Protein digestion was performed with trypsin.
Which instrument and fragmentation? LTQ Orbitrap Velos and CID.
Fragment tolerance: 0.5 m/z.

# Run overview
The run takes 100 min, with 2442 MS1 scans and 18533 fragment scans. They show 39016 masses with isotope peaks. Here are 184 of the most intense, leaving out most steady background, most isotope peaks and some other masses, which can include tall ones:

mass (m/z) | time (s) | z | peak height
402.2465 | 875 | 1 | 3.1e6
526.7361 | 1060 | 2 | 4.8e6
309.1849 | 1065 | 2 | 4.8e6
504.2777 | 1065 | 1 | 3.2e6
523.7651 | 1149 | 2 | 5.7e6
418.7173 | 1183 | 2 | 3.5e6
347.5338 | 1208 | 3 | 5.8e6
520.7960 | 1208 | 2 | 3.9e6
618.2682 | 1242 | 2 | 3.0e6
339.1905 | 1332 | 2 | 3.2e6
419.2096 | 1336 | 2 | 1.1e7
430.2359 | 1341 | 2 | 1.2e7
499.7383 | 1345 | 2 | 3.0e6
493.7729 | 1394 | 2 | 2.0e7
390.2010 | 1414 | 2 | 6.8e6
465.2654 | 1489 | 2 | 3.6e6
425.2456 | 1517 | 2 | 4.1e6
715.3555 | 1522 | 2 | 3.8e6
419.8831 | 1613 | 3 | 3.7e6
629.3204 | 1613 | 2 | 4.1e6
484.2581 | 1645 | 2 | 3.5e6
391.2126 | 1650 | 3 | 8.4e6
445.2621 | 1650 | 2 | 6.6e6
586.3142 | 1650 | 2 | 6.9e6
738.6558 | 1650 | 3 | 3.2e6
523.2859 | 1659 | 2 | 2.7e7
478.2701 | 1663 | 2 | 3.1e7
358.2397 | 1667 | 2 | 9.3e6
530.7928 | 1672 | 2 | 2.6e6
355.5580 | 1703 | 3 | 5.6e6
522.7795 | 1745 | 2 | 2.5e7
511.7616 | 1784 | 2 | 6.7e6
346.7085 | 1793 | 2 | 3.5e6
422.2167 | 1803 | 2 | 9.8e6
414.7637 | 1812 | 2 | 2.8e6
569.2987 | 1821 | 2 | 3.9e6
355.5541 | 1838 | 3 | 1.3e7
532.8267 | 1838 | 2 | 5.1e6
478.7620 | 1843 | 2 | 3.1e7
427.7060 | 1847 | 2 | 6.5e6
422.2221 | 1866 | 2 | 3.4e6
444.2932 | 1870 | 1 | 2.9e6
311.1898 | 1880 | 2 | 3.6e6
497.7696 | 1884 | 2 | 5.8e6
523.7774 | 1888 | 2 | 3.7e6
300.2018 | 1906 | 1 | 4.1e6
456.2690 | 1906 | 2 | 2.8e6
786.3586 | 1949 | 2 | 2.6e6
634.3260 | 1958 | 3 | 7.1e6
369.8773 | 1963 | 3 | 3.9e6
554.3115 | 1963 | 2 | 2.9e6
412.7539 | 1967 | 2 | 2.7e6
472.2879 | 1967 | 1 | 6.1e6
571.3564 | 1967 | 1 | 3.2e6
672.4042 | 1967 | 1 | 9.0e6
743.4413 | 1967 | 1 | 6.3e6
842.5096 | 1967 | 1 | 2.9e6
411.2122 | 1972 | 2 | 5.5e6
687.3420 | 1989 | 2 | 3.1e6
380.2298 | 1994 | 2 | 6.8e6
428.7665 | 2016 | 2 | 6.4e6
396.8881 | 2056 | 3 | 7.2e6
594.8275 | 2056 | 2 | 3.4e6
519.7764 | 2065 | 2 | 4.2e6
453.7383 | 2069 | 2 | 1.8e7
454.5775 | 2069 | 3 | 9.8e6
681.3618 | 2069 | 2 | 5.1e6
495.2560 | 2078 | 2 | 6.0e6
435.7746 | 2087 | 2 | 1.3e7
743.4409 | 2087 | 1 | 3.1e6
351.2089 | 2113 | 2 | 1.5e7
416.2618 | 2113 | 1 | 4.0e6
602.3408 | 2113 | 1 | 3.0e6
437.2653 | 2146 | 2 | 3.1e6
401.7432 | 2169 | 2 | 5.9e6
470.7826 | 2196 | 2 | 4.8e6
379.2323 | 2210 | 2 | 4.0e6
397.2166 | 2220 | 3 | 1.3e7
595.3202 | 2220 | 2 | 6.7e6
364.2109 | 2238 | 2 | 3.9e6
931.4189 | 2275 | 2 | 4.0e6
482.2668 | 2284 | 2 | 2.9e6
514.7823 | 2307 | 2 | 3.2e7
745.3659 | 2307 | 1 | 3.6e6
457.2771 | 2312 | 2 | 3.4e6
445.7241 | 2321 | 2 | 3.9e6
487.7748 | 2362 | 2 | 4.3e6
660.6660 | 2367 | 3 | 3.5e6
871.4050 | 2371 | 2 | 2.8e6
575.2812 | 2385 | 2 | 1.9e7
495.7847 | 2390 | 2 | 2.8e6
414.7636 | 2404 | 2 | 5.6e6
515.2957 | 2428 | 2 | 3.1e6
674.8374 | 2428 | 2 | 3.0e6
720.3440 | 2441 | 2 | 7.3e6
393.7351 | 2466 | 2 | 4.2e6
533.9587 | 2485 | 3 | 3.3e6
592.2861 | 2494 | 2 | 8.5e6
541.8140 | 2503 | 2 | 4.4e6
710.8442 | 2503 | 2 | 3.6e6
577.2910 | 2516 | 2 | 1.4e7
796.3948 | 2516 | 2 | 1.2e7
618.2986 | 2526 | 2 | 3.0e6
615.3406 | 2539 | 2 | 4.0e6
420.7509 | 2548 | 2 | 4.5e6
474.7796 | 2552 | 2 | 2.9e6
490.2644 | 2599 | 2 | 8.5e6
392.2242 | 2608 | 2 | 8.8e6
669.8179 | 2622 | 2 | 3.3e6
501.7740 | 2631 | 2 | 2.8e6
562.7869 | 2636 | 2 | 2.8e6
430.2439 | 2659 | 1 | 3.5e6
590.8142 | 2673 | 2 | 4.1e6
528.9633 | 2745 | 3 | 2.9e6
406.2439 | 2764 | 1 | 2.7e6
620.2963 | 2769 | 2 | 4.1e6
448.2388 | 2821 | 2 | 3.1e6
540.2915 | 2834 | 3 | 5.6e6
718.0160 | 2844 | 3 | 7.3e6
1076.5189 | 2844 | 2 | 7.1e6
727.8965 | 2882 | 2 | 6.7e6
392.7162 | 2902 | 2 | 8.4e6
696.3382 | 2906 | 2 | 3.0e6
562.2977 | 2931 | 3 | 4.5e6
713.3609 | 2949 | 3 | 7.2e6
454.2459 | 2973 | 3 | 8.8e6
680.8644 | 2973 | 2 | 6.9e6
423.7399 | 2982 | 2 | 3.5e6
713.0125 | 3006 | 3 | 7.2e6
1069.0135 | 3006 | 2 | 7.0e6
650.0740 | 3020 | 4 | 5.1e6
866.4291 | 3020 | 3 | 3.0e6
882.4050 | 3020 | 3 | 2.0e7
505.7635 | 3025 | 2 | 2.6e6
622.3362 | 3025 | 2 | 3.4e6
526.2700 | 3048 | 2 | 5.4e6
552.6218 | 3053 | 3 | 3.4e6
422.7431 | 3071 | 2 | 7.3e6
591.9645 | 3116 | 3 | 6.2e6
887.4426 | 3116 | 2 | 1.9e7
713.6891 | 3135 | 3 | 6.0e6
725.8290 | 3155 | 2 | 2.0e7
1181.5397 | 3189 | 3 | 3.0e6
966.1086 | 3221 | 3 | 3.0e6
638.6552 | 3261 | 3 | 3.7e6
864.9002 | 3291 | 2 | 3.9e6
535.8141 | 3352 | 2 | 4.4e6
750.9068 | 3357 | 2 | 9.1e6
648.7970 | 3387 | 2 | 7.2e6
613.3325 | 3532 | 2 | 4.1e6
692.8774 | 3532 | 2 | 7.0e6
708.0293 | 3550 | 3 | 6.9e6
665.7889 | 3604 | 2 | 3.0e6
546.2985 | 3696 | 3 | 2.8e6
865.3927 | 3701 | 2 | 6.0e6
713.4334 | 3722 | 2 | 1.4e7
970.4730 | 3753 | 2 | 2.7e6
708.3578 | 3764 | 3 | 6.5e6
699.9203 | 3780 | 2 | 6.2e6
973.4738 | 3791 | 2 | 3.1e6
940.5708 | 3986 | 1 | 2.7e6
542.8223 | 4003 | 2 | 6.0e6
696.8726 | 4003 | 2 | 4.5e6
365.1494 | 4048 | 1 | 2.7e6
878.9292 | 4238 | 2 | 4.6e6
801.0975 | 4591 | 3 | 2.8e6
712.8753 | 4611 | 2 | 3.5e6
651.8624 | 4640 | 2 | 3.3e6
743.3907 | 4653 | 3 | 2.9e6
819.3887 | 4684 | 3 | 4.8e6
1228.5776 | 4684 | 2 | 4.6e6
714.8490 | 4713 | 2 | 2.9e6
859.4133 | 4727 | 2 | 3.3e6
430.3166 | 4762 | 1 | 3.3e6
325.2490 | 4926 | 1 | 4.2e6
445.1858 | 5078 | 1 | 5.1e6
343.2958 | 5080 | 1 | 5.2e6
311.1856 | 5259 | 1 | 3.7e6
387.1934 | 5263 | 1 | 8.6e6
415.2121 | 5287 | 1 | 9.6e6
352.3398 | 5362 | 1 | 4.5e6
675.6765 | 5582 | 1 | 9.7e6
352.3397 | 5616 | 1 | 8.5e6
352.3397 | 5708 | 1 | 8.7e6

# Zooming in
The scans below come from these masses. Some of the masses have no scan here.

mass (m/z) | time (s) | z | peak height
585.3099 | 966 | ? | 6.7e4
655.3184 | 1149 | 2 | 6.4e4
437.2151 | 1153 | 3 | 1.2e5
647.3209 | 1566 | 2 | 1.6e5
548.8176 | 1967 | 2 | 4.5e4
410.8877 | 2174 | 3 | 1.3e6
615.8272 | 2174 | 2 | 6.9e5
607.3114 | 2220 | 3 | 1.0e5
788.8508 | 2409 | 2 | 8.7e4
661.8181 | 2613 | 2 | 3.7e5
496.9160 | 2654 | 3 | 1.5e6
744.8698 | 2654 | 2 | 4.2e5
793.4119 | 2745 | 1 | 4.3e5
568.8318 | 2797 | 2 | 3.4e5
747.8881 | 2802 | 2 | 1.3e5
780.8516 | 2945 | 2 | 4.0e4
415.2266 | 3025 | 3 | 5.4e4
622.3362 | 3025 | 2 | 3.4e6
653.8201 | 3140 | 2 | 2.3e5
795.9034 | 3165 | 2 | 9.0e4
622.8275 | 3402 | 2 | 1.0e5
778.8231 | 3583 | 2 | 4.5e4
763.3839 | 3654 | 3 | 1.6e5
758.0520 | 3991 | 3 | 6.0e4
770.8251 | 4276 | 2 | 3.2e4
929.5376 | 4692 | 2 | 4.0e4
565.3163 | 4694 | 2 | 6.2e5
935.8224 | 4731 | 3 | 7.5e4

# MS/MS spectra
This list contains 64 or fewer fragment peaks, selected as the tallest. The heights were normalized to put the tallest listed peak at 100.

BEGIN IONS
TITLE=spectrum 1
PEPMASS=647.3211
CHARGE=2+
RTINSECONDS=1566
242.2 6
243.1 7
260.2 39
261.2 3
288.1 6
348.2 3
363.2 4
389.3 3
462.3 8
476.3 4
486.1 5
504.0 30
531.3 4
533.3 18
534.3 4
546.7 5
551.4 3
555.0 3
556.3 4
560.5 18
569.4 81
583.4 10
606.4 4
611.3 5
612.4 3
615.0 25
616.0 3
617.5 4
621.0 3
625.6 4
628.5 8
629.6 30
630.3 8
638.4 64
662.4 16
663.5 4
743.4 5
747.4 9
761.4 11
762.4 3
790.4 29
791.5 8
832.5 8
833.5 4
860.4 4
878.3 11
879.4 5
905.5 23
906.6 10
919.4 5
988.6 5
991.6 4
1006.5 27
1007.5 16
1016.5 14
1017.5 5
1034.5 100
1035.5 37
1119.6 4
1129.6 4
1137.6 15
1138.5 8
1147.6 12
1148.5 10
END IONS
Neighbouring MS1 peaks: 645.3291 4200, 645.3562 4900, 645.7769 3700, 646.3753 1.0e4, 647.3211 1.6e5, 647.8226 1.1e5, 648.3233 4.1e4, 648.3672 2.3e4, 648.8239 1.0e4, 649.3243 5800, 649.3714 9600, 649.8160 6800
Putative IDs:
- GVMTDKEASDLK	99%
Annotated peaks:
242.2 → y2-18
243.1 → y2-17
260.2 → y2 or a3
288.1 → b3
389.3 → b4
462.3 → y4
476.3 → a5
504.0 → y9(2+)
533.3 → y5
534.3 → y5 isotope
560.5 → y10-18(2+)
569.4 → y10(2+)
638.4 → precursor-18(2+)
662.4 → y6
663.5 → y6 isotope
743.4 → b7-18
761.4 → b7
762.4 → b7 isotope
790.4 → y7
791.5 → y7 isotope
832.5 → b8
833.5 → b8 isotope
905.5 → y8
906.6 → y8 isotope
919.4 → b9
988.6 → y9-18
1006.5 → y9
1007.5 → y9 isotope
1016.5 → b10-18
1034.5 → b10
1035.5 → b10 isotope
1129.6 → b11-18
1137.6 → y10
1138.5 → y10 isotope
1147.6 → b11
1148.5 → b11 isotope

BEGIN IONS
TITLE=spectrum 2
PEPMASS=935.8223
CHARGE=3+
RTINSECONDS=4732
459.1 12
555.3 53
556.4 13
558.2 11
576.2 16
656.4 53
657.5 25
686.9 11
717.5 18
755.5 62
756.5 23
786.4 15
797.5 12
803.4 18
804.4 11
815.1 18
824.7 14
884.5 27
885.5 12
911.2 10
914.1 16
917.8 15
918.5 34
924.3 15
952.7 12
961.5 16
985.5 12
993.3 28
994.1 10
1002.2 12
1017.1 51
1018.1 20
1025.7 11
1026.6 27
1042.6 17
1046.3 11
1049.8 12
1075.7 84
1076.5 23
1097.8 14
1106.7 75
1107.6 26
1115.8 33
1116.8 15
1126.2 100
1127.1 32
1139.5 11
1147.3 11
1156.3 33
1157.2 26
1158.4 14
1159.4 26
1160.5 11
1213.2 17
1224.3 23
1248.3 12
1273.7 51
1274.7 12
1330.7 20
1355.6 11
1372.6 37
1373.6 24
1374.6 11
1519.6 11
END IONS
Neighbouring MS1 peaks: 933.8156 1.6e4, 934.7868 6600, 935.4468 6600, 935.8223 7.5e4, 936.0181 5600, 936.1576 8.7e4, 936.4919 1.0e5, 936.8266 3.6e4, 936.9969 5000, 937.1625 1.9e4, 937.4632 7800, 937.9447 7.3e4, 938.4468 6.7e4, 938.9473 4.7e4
Putative IDs:
- EYALVNLDQLNVFEDGTEVTPVVLK	99%
Annotated peaks:
555.3 → y5
556.4 → y5 isotope
558.2 → b5-18
576.2 → b5
656.4 → y6
657.5 → y6 isotope
686.9 → b12(2+)
717.5 → y13(2+)
755.5 → y7
756.5 → y7 isotope
786.4 → b7-17
803.4 → b7
804.4 → b7 isotope
884.5 → y8
885.5 → y8 isotope
911.2 → b16(2+)
918.5 → b8
961.5 → b17(2+)
985.5 → y9
1002.2 → y18(2+)
1017.1 → b18-18(2+)
1042.6 → y10
1046.3 → b9
1075.7 → b19(2+)
1106.7 → y20-18(2+)
1115.8 → y20(2+)
1126.2 → b20(2+)
1139.5 → y11-18
1156.3 → y21-18(2+)
1159.4 → b10
1160.5 → b10 isotope
1224.3 → b22(2+)
1273.7 → b11 or b23(2+)
1372.6 → b12
1373.6 → b12 isotope
1519.6 → b13

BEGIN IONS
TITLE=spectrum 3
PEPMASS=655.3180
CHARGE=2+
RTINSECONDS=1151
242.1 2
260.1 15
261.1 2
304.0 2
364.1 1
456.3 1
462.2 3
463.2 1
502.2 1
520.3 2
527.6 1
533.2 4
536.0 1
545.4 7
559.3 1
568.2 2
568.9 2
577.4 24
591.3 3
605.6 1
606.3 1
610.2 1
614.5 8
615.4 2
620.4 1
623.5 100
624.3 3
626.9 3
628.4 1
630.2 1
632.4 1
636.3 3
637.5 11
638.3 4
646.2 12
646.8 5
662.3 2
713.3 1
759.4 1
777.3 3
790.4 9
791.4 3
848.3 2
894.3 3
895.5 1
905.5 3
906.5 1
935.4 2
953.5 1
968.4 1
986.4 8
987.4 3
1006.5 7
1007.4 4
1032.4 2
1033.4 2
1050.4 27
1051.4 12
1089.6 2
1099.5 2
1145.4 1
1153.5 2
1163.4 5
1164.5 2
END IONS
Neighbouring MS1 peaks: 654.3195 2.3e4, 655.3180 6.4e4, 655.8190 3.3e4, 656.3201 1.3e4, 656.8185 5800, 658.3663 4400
Compared with scan 1, this peptide measures about 15.99 Da heavier. The peaks in common include scan 1's y4, y5, y7, y8 and y9. Shifted by that mass, divided by the ion's charge: scan 1's b7 to 777.3, b8 to 848.3, b10 to 1050.4, b11 to 1163.4, y10(2+) to 577.4.
Putative IDs:
- GVM[+15.9949]TDKEASDLK	99%
Annotated peaks:
242.1 → y2-18
260.1 → y2
462.2 → y4
463.2 → y4 isotope
520.3 → b5
533.2 → y5
568.2 → y10-18(2+)
577.4 → y10(2+)
626.9 → y11(2+)
646.2 → precursor-18(2+)
777.3 → b7
790.4 → y7
791.4 → y7 isotope
848.3 → b8
905.5 → y8
906.5 → y8 isotope
1006.5 → y9
1007.4 → y9 isotope
1032.4 → b10-18
1050.4 → b10
1051.4 → b10 isotope
1163.4 → b11
1164.5 → b11 isotope

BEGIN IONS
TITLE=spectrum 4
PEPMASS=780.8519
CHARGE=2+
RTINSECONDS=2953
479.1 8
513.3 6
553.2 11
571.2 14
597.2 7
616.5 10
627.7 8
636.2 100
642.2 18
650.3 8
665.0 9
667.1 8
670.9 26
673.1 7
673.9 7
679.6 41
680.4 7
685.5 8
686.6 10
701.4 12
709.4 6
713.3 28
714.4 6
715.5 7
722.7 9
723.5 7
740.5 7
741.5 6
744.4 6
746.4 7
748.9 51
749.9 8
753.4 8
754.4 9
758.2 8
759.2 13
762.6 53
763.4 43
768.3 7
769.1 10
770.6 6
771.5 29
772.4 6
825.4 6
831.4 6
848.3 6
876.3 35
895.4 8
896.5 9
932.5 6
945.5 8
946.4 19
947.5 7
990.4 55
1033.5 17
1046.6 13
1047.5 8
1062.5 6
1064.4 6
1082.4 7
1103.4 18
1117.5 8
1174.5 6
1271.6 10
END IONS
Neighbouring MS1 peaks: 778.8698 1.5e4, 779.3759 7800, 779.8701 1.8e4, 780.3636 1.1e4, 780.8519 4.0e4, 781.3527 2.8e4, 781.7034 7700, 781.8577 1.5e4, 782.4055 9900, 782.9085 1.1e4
Putative IDs:
- SDSPALNYAYNSMK	99%
Annotated peaks:
479.1 → y4
553.2 → b6-18
571.2 → b6
636.2 → y11(2+)
642.2 → y5
670.9 → y12-18(2+)
679.6 → y12(2+)
713.3 → y6
714.4 → y6 isotope
831.4 → b8-17
848.3 → b8
876.3 → y7
990.4 → y8
1064.4 → b10-18
1082.4 → b10
1103.4 → y9
1174.5 → y10
1271.6 → y11

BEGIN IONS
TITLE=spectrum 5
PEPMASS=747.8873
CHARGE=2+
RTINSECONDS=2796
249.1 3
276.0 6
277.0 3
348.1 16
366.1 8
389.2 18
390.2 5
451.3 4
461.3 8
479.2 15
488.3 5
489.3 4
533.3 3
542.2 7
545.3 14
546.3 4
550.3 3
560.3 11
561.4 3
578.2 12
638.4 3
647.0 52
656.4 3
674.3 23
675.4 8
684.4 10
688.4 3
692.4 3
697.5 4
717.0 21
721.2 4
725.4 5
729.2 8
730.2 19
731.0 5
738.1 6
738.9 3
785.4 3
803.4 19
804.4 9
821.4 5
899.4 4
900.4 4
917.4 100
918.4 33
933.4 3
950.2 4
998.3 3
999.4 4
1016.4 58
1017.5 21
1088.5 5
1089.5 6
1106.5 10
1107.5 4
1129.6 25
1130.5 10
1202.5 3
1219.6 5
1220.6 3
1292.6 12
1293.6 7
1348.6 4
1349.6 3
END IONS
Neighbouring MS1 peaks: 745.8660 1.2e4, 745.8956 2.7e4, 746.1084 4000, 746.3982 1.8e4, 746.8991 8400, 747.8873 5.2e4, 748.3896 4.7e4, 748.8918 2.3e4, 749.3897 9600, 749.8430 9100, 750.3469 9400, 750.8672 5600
Putative IDs:
- TTYLVNEEGVIEK	99%
Annotated peaks:
276.0 → y2
348.1 → b3-18
366.1 → b3
389.2 → y3
390.2 → y3 isotope
451.3 → a4
461.3 → b4-18
479.2 → b4
488.3 → y4
545.3 → y5
546.3 → y5 isotope
550.3 → a5
560.3 → b5-18
561.4 → b5-18 isotope
578.2 → b5
647.0 → y11(2+)
674.3 → y6
692.4 → b6
785.4 → y7-18
803.4 → y7
821.4 → b7
899.4 → y8-18
900.4 → y8-17
917.4 → y8
918.4 → y8 isotope
933.4 → b8-17
999.4 → y9-17
1016.4 → y9
1017.5 → y9 isotope
1088.5 → b10-18
1089.5 → b10-17
1106.5 → b10
1107.5 → b10 isotope
1129.6 → y10
1130.5 → y10 isotope
1202.5 → b11-17
1219.6 → b11
1220.6 → b11 isotope
1292.6 → y11
1293.6 → y11 isotope
1348.6 → b12
1349.6 → b12 isotope

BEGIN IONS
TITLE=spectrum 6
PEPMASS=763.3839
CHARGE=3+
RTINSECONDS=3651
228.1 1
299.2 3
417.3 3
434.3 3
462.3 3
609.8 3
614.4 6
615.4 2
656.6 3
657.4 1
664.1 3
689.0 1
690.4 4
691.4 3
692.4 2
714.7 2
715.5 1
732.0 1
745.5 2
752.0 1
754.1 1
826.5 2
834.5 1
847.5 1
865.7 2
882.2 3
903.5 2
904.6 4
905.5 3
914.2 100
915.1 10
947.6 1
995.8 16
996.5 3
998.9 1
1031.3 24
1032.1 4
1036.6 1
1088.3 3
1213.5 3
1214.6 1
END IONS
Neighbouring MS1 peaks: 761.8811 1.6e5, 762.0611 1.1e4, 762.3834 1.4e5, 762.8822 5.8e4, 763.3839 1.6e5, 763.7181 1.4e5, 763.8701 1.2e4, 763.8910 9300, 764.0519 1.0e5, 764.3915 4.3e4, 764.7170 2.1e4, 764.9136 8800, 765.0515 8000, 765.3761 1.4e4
Putative IDs:
- INAYPSVDLVM[+15.9949]DKPN[+0.9840]GPVWR	90%
Annotated peaks:
299.2 → b3
434.3 → a4
462.3 → b4
609.8 → y16(3+)
614.4 → y5
615.4 → y5 isotope
664.1 → y17(3+)
865.7 → y15(2+)
914.2 → y16(2+)
995.8 → y17(2+)
1031.3 → y18(2+)
1088.3 → y19(2+)

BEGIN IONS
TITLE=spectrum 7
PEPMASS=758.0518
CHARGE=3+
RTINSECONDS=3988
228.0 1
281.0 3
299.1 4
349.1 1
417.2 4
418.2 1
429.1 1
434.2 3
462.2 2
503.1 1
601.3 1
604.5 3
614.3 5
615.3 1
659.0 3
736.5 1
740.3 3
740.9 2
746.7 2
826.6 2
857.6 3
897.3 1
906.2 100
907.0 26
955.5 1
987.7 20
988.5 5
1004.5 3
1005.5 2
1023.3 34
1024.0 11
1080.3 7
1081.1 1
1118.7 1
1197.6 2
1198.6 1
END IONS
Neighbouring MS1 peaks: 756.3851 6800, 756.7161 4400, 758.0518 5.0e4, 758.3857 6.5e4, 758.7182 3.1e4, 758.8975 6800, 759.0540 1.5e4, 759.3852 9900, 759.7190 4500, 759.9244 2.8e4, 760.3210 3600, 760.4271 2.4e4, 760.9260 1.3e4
Putative IDs:
- INAYPSVDLVMDKPN[+0.9840]GPVWR	40%
Annotated peaks:
299.1 → b3
462.2 → b4
604.5 → y16(3+)
614.3 → y5
615.3 → y5 isotope
659.0 → y17(3+)
857.6 → y15(2+)
906.2 → y16(2+)
907.0 → b17(2+)
987.7 → y17(2+)
1023.3 → y18(2+)
1080.3 → y19(2+)

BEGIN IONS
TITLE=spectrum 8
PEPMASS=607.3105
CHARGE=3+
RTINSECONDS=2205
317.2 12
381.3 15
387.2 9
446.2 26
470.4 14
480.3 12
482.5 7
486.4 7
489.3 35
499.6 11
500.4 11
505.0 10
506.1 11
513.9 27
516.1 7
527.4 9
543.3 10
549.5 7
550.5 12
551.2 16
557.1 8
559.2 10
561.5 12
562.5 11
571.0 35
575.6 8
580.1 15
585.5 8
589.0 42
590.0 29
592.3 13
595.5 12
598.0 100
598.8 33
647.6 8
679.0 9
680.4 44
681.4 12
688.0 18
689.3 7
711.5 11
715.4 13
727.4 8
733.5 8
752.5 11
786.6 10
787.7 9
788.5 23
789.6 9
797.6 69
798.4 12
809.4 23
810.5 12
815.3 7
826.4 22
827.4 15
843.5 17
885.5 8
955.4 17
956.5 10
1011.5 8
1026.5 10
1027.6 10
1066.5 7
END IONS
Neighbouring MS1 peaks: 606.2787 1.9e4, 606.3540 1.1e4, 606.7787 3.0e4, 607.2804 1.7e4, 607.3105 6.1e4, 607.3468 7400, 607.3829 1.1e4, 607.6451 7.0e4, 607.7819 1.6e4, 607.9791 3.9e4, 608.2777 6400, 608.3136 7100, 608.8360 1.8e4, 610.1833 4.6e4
Putative IDs:
- KIIATSNDPAEAYEAAR	98%
Annotated peaks:
317.2 → y3
446.2 → y4
489.3 → y9(2+)
527.4 → b5
571.0 → b11(2+)
592.3 → y5-17
647.6 → y12(2+)
680.4 → y6
681.4 → y6 isotope
688.0 → b13(2+)
711.5 → b7-17
733.5 → y14(2+)
752.5 → b14(2+)
809.4 → y7
810.5 → y7 isotope
843.5 → b8
1011.5 → b10

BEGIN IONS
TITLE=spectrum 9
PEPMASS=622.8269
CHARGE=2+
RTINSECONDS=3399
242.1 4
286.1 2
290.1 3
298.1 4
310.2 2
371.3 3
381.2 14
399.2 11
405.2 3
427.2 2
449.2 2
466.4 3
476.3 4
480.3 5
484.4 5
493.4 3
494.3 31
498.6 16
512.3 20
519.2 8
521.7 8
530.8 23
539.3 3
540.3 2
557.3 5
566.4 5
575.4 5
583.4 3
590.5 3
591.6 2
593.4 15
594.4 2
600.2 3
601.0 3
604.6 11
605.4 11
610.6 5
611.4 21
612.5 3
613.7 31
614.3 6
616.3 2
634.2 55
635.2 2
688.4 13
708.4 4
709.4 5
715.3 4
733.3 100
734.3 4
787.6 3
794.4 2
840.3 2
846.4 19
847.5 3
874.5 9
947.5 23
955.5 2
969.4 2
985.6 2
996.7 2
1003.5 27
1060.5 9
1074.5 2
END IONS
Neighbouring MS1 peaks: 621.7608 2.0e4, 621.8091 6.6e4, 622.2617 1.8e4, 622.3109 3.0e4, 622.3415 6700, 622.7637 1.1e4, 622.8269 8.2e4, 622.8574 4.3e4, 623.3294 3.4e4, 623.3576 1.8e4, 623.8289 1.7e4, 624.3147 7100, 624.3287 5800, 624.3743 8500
Putative IDs:
- AILTLVN[+0.9840]NDDR	95%
Annotated peaks:
290.1 → y2
298.1 → b3
371.3 → a4
381.2 → b4-18
399.2 → b4
405.2 → y3
484.4 → a5
494.3 → b5-18
512.3 → b5
519.2 → y4
530.8 → y9(2+)
583.4 → a6
593.4 → b6-18
594.4 → b6-18 isotope
611.4 → b6
612.5 → b6 isotope
613.7 → precursor-18(2+)
616.3 → y5-18
634.2 → y5
635.2 → y5 isotope
708.4 → b7-18
709.4 → b7-17
715.3 → y6-18
733.3 → y6
734.3 → y6 isotope
846.4 → y7
847.5 → y7 isotope
947.5 → y8
955.5 → b9
1060.5 → y9

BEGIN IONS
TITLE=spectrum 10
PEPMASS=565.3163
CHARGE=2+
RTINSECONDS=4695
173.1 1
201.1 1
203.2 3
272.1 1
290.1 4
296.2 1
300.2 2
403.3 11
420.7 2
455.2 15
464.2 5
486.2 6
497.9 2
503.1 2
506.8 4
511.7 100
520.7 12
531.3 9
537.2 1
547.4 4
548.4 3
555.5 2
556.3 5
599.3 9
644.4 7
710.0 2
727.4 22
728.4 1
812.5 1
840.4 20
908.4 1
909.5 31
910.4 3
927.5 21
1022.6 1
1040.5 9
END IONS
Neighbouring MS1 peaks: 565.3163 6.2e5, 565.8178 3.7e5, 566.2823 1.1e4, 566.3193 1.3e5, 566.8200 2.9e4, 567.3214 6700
Putative IDs:
- WLGELQLSIA	99%
Annotated peaks:
203.2 → y2
290.1 → y3
403.3 → y4
486.2 → b4
531.3 → y5
556.3 → precursor-18(2+)
599.3 → b5
644.4 → y6
727.4 → b6
728.4 → b6 isotope
840.4 → b7
909.5 → b8-18
927.5 → b8
1022.6 → b9-18
1040.5 → b9

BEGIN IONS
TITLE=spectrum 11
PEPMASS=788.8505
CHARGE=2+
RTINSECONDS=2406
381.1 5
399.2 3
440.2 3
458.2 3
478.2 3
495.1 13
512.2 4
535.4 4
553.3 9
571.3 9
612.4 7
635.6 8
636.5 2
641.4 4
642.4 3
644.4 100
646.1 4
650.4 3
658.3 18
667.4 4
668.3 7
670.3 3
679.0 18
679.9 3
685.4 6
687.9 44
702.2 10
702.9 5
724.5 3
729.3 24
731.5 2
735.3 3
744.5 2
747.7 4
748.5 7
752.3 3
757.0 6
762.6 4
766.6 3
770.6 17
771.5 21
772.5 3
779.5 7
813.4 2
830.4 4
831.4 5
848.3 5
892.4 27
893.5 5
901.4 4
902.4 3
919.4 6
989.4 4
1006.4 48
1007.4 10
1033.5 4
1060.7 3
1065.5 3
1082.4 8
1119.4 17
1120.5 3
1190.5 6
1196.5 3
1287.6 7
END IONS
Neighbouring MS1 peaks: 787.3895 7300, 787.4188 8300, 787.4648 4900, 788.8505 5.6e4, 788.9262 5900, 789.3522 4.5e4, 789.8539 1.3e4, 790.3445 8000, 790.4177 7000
Against scan 4, the neutral mass is about 16.00 Da heavier. Recurring here: that scan's b6, b8 and b10. Moved by the same mass: that scan's y4 to 495.1, y5 to 658.3, y6 to 729.3, y7 to 892.4, y8 to 1006.4.
Putative IDs:
- SDSPALNYAYNSM[+15.9949]K	99%
Annotated peaks:
381.1 → y3
440.2 → b5-18
458.2 → b5
478.2 → y4-17
495.1 → y4
553.3 → b6-18
571.3 → b6
644.4 → y11(2+)
658.3 → y5
668.3 → b7-17
679.0 → y12-18(2+)
685.4 → b7
687.9 → y12(2+)
729.3 → y6
830.4 → b8-18
831.4 → b8-17
848.3 → b8
892.4 → y7
893.5 → y7 isotope
901.4 → b9-18
919.4 → b9
989.4 → y8-17
1006.4 → y8
1007.4 → y8 isotope
1065.5 → b10-17
1082.4 → b10
1119.4 → y9
1120.5 → y9 isotope
1190.5 → y10
1196.5 → b11
1287.6 → y11

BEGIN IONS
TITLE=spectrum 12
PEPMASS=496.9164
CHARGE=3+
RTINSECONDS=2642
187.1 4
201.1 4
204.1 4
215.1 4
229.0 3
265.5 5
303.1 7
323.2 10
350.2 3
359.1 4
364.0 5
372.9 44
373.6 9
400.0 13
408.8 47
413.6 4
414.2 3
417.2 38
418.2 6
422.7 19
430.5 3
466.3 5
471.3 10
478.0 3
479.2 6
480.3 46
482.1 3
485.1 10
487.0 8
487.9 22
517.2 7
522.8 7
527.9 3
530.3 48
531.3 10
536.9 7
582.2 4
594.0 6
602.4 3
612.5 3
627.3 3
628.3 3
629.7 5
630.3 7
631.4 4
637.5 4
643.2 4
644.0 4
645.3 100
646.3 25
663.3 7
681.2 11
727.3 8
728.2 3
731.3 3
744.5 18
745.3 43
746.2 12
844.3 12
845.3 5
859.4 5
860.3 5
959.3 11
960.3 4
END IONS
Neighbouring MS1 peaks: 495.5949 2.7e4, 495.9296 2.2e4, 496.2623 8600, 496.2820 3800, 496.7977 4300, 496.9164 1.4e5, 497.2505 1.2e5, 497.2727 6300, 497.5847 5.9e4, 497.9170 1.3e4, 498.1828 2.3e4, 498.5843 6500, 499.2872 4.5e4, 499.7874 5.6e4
Putative IDs:
- YTHDIDVDLNVGK	99%
Annotated peaks:
187.1 → y2-17
204.1 → y2
303.1 → y3
323.2 → y6(2+)
373.6 → b6(2+)
408.8 → y11(3+)
417.2 → y4
418.2 → y4 isotope
422.7 → b7(2+)
471.3 → b8-18(2+)
480.3 → b8(2+)
517.2 → b4
530.3 → y5
531.3 → y5 isotope
536.9 → b9(2+)
627.3 → y6-18
630.3 → b5
645.3 → y6
646.3 → y6 isotope
727.3 → b6-18
728.2 → b6-18 isotope
744.5 → y7
745.3 → b6
746.2 → b6 isotope
844.3 → b7
845.3 → b7 isotope
859.4 → y8
959.3 → b8
960.3 → b8 isotope

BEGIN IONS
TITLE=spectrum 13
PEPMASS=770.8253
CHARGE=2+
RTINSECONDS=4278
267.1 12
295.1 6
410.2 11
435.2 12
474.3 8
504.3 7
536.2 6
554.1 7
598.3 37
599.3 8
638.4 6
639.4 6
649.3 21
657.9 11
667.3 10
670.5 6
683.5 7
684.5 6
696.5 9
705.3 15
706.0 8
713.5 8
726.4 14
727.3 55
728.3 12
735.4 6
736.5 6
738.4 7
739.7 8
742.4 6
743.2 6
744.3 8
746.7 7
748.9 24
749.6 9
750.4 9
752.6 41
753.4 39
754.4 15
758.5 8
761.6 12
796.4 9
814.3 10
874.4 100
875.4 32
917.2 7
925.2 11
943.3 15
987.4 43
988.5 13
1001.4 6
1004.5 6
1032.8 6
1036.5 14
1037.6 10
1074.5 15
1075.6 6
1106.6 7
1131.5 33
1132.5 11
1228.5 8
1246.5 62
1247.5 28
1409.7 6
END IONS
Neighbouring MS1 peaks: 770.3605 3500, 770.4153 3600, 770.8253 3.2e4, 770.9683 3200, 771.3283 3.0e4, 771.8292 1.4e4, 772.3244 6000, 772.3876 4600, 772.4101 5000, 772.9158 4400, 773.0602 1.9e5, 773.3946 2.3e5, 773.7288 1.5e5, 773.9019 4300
Putative IDs:
- MYDGSLFEYMER	99%
Annotated peaks:
267.1 → a2
295.1 → b2
410.2 → b3
435.2 → y3
536.2 → b5-18
554.1 → b5
598.3 → y4
599.3 → y4 isotope
649.3 → b6-18
667.3 → b6
705.3 → y11(2+)
727.3 → y5
728.3 → y5 isotope
761.6 → precursor-18(2+)
814.3 → b7
874.4 → y6
875.4 → y6 isotope
943.3 → b8
987.4 → y7
988.5 → y7 isotope
1074.5 → y8
1075.6 → y8 isotope
1106.6 → b9
1131.5 → y9
1132.5 → y9 isotope
1228.5 → y10-18
1246.5 → y10
1247.5 → y10 isotope
1409.7 → y11

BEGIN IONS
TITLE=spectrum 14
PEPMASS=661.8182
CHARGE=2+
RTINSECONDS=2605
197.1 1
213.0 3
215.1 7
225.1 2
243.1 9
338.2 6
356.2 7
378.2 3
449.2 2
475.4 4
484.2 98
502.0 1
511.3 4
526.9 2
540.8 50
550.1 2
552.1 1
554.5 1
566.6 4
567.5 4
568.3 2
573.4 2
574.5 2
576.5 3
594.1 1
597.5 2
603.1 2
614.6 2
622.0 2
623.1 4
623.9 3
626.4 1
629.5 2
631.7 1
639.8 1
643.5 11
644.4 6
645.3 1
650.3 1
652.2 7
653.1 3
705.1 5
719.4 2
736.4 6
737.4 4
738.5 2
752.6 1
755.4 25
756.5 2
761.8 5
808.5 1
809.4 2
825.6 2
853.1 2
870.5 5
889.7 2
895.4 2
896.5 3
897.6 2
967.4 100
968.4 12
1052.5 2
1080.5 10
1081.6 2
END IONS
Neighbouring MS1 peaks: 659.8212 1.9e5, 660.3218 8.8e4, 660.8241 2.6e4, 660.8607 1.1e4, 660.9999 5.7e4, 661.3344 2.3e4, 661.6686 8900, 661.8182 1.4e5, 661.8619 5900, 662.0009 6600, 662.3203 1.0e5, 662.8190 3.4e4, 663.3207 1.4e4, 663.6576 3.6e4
Putative IDs:
- EILPDPM[+15.9949]YNSK	99%
Annotated peaks:
215.1 → a2
243.1 → b2
338.2 → b3-18
356.2 → b3
378.2 → y6(2+)
484.2 → y8(2+)
511.3 → y4
540.8 → y9(2+)
755.4 → y6
756.5 → y6 isotope
870.5 → y7
967.4 → y8
968.4 → y8 isotope
1080.5 → y9
1081.6 → y9 isotope

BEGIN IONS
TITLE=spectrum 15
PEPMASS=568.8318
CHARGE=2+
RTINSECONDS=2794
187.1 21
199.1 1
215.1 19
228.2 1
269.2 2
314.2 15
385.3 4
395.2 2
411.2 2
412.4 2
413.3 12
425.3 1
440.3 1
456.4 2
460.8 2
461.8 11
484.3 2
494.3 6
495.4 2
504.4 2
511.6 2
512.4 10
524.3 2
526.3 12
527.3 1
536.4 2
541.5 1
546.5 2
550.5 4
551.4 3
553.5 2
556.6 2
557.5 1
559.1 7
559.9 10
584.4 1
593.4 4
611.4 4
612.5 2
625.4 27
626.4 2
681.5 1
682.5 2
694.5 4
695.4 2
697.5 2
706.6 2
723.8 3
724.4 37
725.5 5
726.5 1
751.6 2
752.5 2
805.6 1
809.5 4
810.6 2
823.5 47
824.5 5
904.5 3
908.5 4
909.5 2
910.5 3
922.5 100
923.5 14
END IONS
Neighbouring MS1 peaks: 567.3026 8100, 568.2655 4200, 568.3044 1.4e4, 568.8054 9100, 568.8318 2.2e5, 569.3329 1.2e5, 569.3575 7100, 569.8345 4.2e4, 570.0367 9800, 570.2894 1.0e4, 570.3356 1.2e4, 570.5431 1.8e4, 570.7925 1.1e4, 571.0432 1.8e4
Putative IDs:
- TIVVVVDTYK	99%
Annotated peaks:
187.1 → a2
215.1 → b2
314.2 → b3
385.3 → a4
395.2 → b4-18
411.2 → y3
413.3 → b4
461.8 → y8(2+)
494.3 → b5-18
495.4 → b5-18 isotope
512.4 → b5
526.3 → y4
527.3 → y4 isotope
559.9 → precursor-18(2+)
593.4 → b6-18
611.4 → b6
612.5 → b6 isotope
625.4 → y5
626.4 → y5 isotope
724.4 → y6
725.5 → y6 isotope
809.5 → b8-18
810.6 → b8-18 isotope
823.5 → y7
824.5 → y7 isotope
904.5 → y8-18
922.5 → y8
923.5 → y8 isotope

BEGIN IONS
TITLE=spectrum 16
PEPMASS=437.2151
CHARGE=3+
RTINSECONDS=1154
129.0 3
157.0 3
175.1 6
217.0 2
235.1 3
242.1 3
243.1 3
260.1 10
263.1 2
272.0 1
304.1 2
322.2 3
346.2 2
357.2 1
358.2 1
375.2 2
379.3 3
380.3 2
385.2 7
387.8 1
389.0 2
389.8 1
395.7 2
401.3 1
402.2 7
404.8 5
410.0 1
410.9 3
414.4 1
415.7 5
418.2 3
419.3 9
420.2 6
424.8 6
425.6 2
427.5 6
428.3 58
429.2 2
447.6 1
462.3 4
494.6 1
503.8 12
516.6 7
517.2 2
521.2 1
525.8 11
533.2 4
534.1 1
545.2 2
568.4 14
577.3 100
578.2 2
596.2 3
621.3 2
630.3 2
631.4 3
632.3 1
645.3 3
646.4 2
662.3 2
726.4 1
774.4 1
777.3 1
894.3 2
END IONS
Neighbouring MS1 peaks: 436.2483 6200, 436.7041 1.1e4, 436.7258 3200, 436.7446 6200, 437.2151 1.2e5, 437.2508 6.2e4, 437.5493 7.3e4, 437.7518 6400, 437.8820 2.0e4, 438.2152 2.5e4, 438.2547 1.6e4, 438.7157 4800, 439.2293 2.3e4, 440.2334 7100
Same neutral mass as scan 3, in a different charge state and at about the same time. Shared peaks include scan 3's y2, y4, y5 and y10(2+).
Putative IDs:
- GVM[+15.9949]TDKEASDLK	99%
Annotated peaks:
157.0 → b2
242.1 → y2-18
243.1 → y2-17
260.1 → y2
375.2 → y3
395.7 → y7(2+)
424.8 → b8(2+)
462.3 → y4
503.8 → y9(2+)
525.8 → b10(2+)
533.2 → y5
534.1 → y5 isotope
568.4 → y10-18(2+)
577.3 → y10(2+)

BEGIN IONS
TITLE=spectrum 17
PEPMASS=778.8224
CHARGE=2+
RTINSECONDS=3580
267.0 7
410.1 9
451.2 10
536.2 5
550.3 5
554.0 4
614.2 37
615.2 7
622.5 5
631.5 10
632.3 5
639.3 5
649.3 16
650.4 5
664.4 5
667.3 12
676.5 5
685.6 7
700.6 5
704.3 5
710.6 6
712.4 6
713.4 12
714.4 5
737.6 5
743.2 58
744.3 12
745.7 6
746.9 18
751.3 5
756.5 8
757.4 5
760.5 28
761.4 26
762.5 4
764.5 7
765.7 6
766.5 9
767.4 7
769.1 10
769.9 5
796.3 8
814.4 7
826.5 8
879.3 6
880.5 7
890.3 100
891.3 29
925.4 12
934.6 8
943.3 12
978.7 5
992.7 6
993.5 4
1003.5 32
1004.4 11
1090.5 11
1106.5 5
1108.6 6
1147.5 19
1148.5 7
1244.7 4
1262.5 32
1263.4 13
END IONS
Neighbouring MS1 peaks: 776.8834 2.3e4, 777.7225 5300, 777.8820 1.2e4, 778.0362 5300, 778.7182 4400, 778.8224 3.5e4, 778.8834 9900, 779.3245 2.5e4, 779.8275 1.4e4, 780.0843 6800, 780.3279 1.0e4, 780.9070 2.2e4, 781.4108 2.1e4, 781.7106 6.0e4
Relative to scan 13, the neutral mass is about 15.99 Da heavier. Recurring here: that scan's b3, b6, b7, b8 and b9. Moved by the same mass: that scan's y3 to 451.2, y4 to 614.2, y5 to 743.2, y6 to 890.3, y7 to 1003.5.
Putative IDs:
- MYDGSLFEYM[+15.9949]ER	99%
Annotated peaks:
267.0 → a2
410.1 → b3
451.2 → y3
536.2 → b5-18
614.2 → y4
615.2 → y4 isotope
639.3 → a6
649.3 → b6-18
650.4 → b6-18 isotope
667.3 → b6
713.4 → y11(2+)
743.2 → y5
744.3 → y5 isotope
796.3 → b7-18
814.4 → b7
890.3 → y6
891.3 → y6 isotope
925.4 → b8-18
943.3 → b8
1003.5 → y7
1004.4 → y7 isotope
1090.5 → y8
1106.5 → b9
1147.5 → y9
1148.5 → y9 isotope
1262.5 → y10
1263.4 → y10 isotope

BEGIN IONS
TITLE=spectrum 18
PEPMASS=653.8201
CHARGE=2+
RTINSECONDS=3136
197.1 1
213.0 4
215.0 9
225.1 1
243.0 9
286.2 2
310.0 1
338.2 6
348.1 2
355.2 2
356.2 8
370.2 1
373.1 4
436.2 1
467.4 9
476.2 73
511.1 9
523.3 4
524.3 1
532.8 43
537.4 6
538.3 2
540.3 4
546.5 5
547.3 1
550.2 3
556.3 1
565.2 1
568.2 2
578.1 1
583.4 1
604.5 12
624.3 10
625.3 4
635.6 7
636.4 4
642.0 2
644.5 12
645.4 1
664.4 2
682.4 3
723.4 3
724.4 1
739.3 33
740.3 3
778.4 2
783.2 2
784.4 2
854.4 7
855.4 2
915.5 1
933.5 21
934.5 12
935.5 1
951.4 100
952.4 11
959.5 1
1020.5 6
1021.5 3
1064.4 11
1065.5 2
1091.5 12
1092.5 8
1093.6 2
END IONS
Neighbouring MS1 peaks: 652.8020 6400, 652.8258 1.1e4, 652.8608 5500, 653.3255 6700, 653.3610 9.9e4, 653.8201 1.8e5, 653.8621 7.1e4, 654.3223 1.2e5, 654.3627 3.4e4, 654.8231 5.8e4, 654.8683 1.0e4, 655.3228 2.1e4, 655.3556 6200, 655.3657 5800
Against scan 14, this peptide measures about 16.00 Da lighter. The peaks in common include that scan's b2, b3 and y4. Shifted by that mass, divided by the ion's charge: that scan's y6 to 739.3, y7 to 854.4, y8 to 951.4, y8(2+) to 476.2, y9 to 1064.4.
Putative IDs:
- EILPDPMYNSK	99%
Annotated peaks:
215.0 → a2
243.0 → b2
338.2 → b3-18
348.1 → y3
356.2 → b3
467.4 → y8-18(2+)
476.2 → y8(2+)
511.1 → y4
532.8 → y9(2+)
540.3 → a5
550.2 → b5-18
624.3 → y5-18
644.5 → precursor-18(2+)
739.3 → y6
740.3 → y6 isotope
854.4 → y7
855.4 → y7 isotope
951.4 → y8
952.4 → y8 isotope
1064.4 → y9
1065.5 → y9 isotope

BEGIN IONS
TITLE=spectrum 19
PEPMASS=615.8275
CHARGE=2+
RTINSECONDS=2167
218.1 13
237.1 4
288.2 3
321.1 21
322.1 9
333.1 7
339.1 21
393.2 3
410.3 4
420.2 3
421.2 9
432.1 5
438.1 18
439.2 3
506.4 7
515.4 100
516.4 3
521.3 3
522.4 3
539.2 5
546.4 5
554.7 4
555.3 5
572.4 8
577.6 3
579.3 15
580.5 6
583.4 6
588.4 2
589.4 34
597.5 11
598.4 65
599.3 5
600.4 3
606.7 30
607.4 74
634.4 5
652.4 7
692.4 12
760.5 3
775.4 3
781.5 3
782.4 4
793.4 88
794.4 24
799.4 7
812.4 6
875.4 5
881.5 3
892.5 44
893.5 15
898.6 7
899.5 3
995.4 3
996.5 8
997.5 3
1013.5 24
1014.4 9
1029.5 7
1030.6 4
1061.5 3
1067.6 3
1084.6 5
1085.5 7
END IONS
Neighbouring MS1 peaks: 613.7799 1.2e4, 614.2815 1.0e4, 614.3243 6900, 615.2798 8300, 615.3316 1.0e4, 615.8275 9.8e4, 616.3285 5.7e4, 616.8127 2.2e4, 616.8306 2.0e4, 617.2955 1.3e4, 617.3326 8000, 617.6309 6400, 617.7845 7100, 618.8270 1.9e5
Putative IDs:
- SNHVTLFVDAK	99%
Annotated peaks:
218.1 → y2
321.1 → b3-18
333.1 → y3
339.1 → b3
410.3 → a4
420.2 → b4-18
421.2 → b4-17
432.1 → y4
438.1 → b4
439.2 → b4 isotope
515.4 → y9(2+)
521.3 → b5-18
539.2 → b5
572.4 → y10(2+)
579.3 → y5
580.5 → y5 isotope
606.7 → precursor-18(2+)
634.4 → b6-18
652.4 → b6
692.4 → y6
775.4 → y7-18
782.4 → b7-17
793.4 → y7
794.4 → y7 isotope
799.4 → b7
875.4 → y8-17
892.5 → y8
893.5 → y8 isotope
898.6 → b8
899.5 → b8 isotope
995.4 → b9-18
996.5 → b9-17
997.5 → b9-17 isotope
1013.5 → b9
1014.4 → b9 isotope
1029.5 → y9
1030.6 → y9 isotope
1084.6 → b10

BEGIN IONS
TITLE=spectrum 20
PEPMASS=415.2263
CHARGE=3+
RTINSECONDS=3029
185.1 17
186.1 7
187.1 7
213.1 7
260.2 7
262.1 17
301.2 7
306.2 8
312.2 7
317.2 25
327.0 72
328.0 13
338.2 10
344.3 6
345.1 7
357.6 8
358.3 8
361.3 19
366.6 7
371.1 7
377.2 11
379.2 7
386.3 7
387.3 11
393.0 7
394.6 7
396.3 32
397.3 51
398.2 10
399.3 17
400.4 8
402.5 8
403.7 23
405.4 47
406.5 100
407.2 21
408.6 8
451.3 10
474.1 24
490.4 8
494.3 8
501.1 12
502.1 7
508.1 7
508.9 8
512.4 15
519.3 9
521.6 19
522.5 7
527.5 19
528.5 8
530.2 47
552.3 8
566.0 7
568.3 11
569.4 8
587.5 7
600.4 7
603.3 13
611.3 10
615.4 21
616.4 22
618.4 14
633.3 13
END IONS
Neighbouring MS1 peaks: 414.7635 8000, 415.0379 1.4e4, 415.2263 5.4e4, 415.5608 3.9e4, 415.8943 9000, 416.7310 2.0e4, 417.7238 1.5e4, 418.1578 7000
Against scan 9, the neutral mass is about 0.98 Da lighter. Recurring here: scan 9's b4, b5 and y4.
Putative IDs:
- AILTLVNNDDR	99%
Annotated peaks:
185.1 → b2
260.2 → y4(2+)
306.2 → b6(2+)
317.2 → y5(2+)
399.3 → b4
494.3 → b5-18
512.4 → b5
519.3 → y4
530.2 → y9(2+)
633.3 → y5

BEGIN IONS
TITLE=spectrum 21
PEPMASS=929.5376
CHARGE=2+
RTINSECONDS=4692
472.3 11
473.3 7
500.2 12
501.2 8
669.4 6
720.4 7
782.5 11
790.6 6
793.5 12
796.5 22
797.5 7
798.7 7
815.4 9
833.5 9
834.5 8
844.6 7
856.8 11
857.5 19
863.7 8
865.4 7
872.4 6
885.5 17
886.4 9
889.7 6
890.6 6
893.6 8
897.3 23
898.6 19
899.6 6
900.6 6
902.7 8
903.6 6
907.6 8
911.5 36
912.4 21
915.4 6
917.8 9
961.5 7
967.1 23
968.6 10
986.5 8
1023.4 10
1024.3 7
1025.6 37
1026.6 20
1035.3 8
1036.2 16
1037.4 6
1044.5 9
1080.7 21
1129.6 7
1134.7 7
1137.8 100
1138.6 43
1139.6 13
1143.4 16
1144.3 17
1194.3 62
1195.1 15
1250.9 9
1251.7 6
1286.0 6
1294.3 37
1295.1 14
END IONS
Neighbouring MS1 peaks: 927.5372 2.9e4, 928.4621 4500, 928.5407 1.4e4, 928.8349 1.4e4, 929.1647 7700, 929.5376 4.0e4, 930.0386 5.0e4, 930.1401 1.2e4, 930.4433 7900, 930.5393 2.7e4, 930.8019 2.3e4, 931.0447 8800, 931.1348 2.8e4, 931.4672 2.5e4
Putative IDs:
- YAGVDTLLGATPLLGAVVK	90%
Annotated peaks:
720.4 → b7
796.5 → y8
797.5 → y8 isotope
815.4 → b8-18
833.5 → b8
872.4 → b9-18
897.3 → y9
961.5 → b10
968.6 → y10
1025.6 → y11
1026.6 → y11 isotope
1044.5 → b11-18

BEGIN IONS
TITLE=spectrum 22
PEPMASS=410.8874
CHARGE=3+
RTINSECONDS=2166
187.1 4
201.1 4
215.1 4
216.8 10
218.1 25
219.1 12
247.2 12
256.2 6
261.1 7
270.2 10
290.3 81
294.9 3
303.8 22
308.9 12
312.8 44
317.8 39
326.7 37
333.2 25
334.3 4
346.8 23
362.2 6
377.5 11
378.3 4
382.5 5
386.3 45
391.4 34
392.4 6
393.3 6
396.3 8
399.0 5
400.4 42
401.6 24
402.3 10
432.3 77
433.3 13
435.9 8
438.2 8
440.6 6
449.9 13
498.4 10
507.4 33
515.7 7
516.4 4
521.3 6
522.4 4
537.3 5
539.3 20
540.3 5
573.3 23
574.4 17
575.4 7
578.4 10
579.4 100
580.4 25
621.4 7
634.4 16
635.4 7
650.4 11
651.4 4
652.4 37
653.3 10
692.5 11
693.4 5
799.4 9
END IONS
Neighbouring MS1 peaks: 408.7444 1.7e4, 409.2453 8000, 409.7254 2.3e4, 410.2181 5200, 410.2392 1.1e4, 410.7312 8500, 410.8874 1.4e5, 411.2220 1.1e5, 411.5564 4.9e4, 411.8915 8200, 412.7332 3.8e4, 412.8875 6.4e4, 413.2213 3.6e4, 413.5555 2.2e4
The same neutral mass as scan 19, in a different charge state and at about the same time. Recurring here: scan 19's b5, b6, b7, y2, y3, y4, y5 and y6.
Putative IDs:
- SNHVTLFVDAK	99%
Annotated peaks:
201.1 → y2-17
216.8 → y4(2+)
218.1 → y2
270.2 → b5(2+)
290.3 → y5(2+)
317.8 → b6-18(2+)
326.7 → b6(2+)
333.2 → y3
346.8 → y6(2+)
391.4 → b7-18(2+)
400.4 → b7(2+)
432.3 → y4
433.3 → y4 isotope
438.2 → b4
449.9 → b8(2+)
498.4 → b9-18(2+)
507.4 → b9(2+)
539.3 → b5
540.3 → b5 isotope
579.4 → y5
580.4 → y5 isotope
634.4 → b6-18
652.4 → b6
653.3 → b6 isotope
692.5 → y6
693.4 → y6 isotope
799.4 → b7

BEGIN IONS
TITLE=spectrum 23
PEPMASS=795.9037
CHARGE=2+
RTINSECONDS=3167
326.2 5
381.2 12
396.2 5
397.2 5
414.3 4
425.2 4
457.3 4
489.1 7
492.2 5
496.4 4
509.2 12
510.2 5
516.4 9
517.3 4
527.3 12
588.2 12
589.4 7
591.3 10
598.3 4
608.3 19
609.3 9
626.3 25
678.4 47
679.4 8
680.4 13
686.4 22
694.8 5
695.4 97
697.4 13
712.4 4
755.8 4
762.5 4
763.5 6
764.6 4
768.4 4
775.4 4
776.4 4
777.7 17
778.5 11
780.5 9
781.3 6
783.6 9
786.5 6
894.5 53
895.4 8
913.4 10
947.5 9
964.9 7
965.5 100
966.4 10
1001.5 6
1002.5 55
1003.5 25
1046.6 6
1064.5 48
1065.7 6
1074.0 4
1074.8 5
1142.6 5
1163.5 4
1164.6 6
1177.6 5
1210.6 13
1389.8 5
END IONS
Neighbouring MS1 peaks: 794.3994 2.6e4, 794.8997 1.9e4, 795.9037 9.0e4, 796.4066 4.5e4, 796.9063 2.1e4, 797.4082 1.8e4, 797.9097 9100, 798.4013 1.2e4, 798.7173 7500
Putative IDs: none found

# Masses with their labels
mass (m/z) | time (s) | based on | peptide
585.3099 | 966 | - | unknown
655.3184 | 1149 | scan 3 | GVM[+15.9949]TDKEASDLK
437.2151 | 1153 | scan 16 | GVM[+15.9949]TDKEASDLK
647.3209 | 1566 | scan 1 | GVMTDKEASDLK
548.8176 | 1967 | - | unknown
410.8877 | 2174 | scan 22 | SNHVTLFVDAK
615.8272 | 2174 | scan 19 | SNHVTLFVDAK
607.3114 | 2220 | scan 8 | KIIATSNDPAEAYEAAR
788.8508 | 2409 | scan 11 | SDSPALNYAYNSM[+15.9949]K
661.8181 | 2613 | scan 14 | EILPDPM[+15.9949]YNSK
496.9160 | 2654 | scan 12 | YTHDIDVDLNVGK
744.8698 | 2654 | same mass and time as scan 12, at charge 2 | YTHDIDVDLNVGK
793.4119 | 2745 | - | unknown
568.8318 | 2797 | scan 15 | TIVVVVDTYK
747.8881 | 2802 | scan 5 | TTYLVNEEGVIEK
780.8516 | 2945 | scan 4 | SDSPALNYAYNSMK
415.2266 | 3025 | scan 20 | AILTLVNNDDR
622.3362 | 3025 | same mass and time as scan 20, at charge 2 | AILTLVNNDDR
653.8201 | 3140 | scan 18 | EILPDPMYNSK
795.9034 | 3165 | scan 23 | unknown
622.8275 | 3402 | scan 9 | AILTLVN[+0.9840]NDDR
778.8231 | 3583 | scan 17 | MYDGSLFEYM[+15.9949]ER
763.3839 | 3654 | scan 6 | INAYPSVDLVM[+15.9949]DKPN[+0.9840]GPVWR
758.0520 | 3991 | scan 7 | INAYPSVDLVMDKPN[+0.9840]GPVWR (only a guess)
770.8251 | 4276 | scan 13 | MYDGSLFEYMER
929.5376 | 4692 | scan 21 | YAGVDTLLGATPLLGAVVK
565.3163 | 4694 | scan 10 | WLGELQLSIA
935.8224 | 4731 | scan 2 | EYALVNLDQLNVFEDGTEVTPVVLK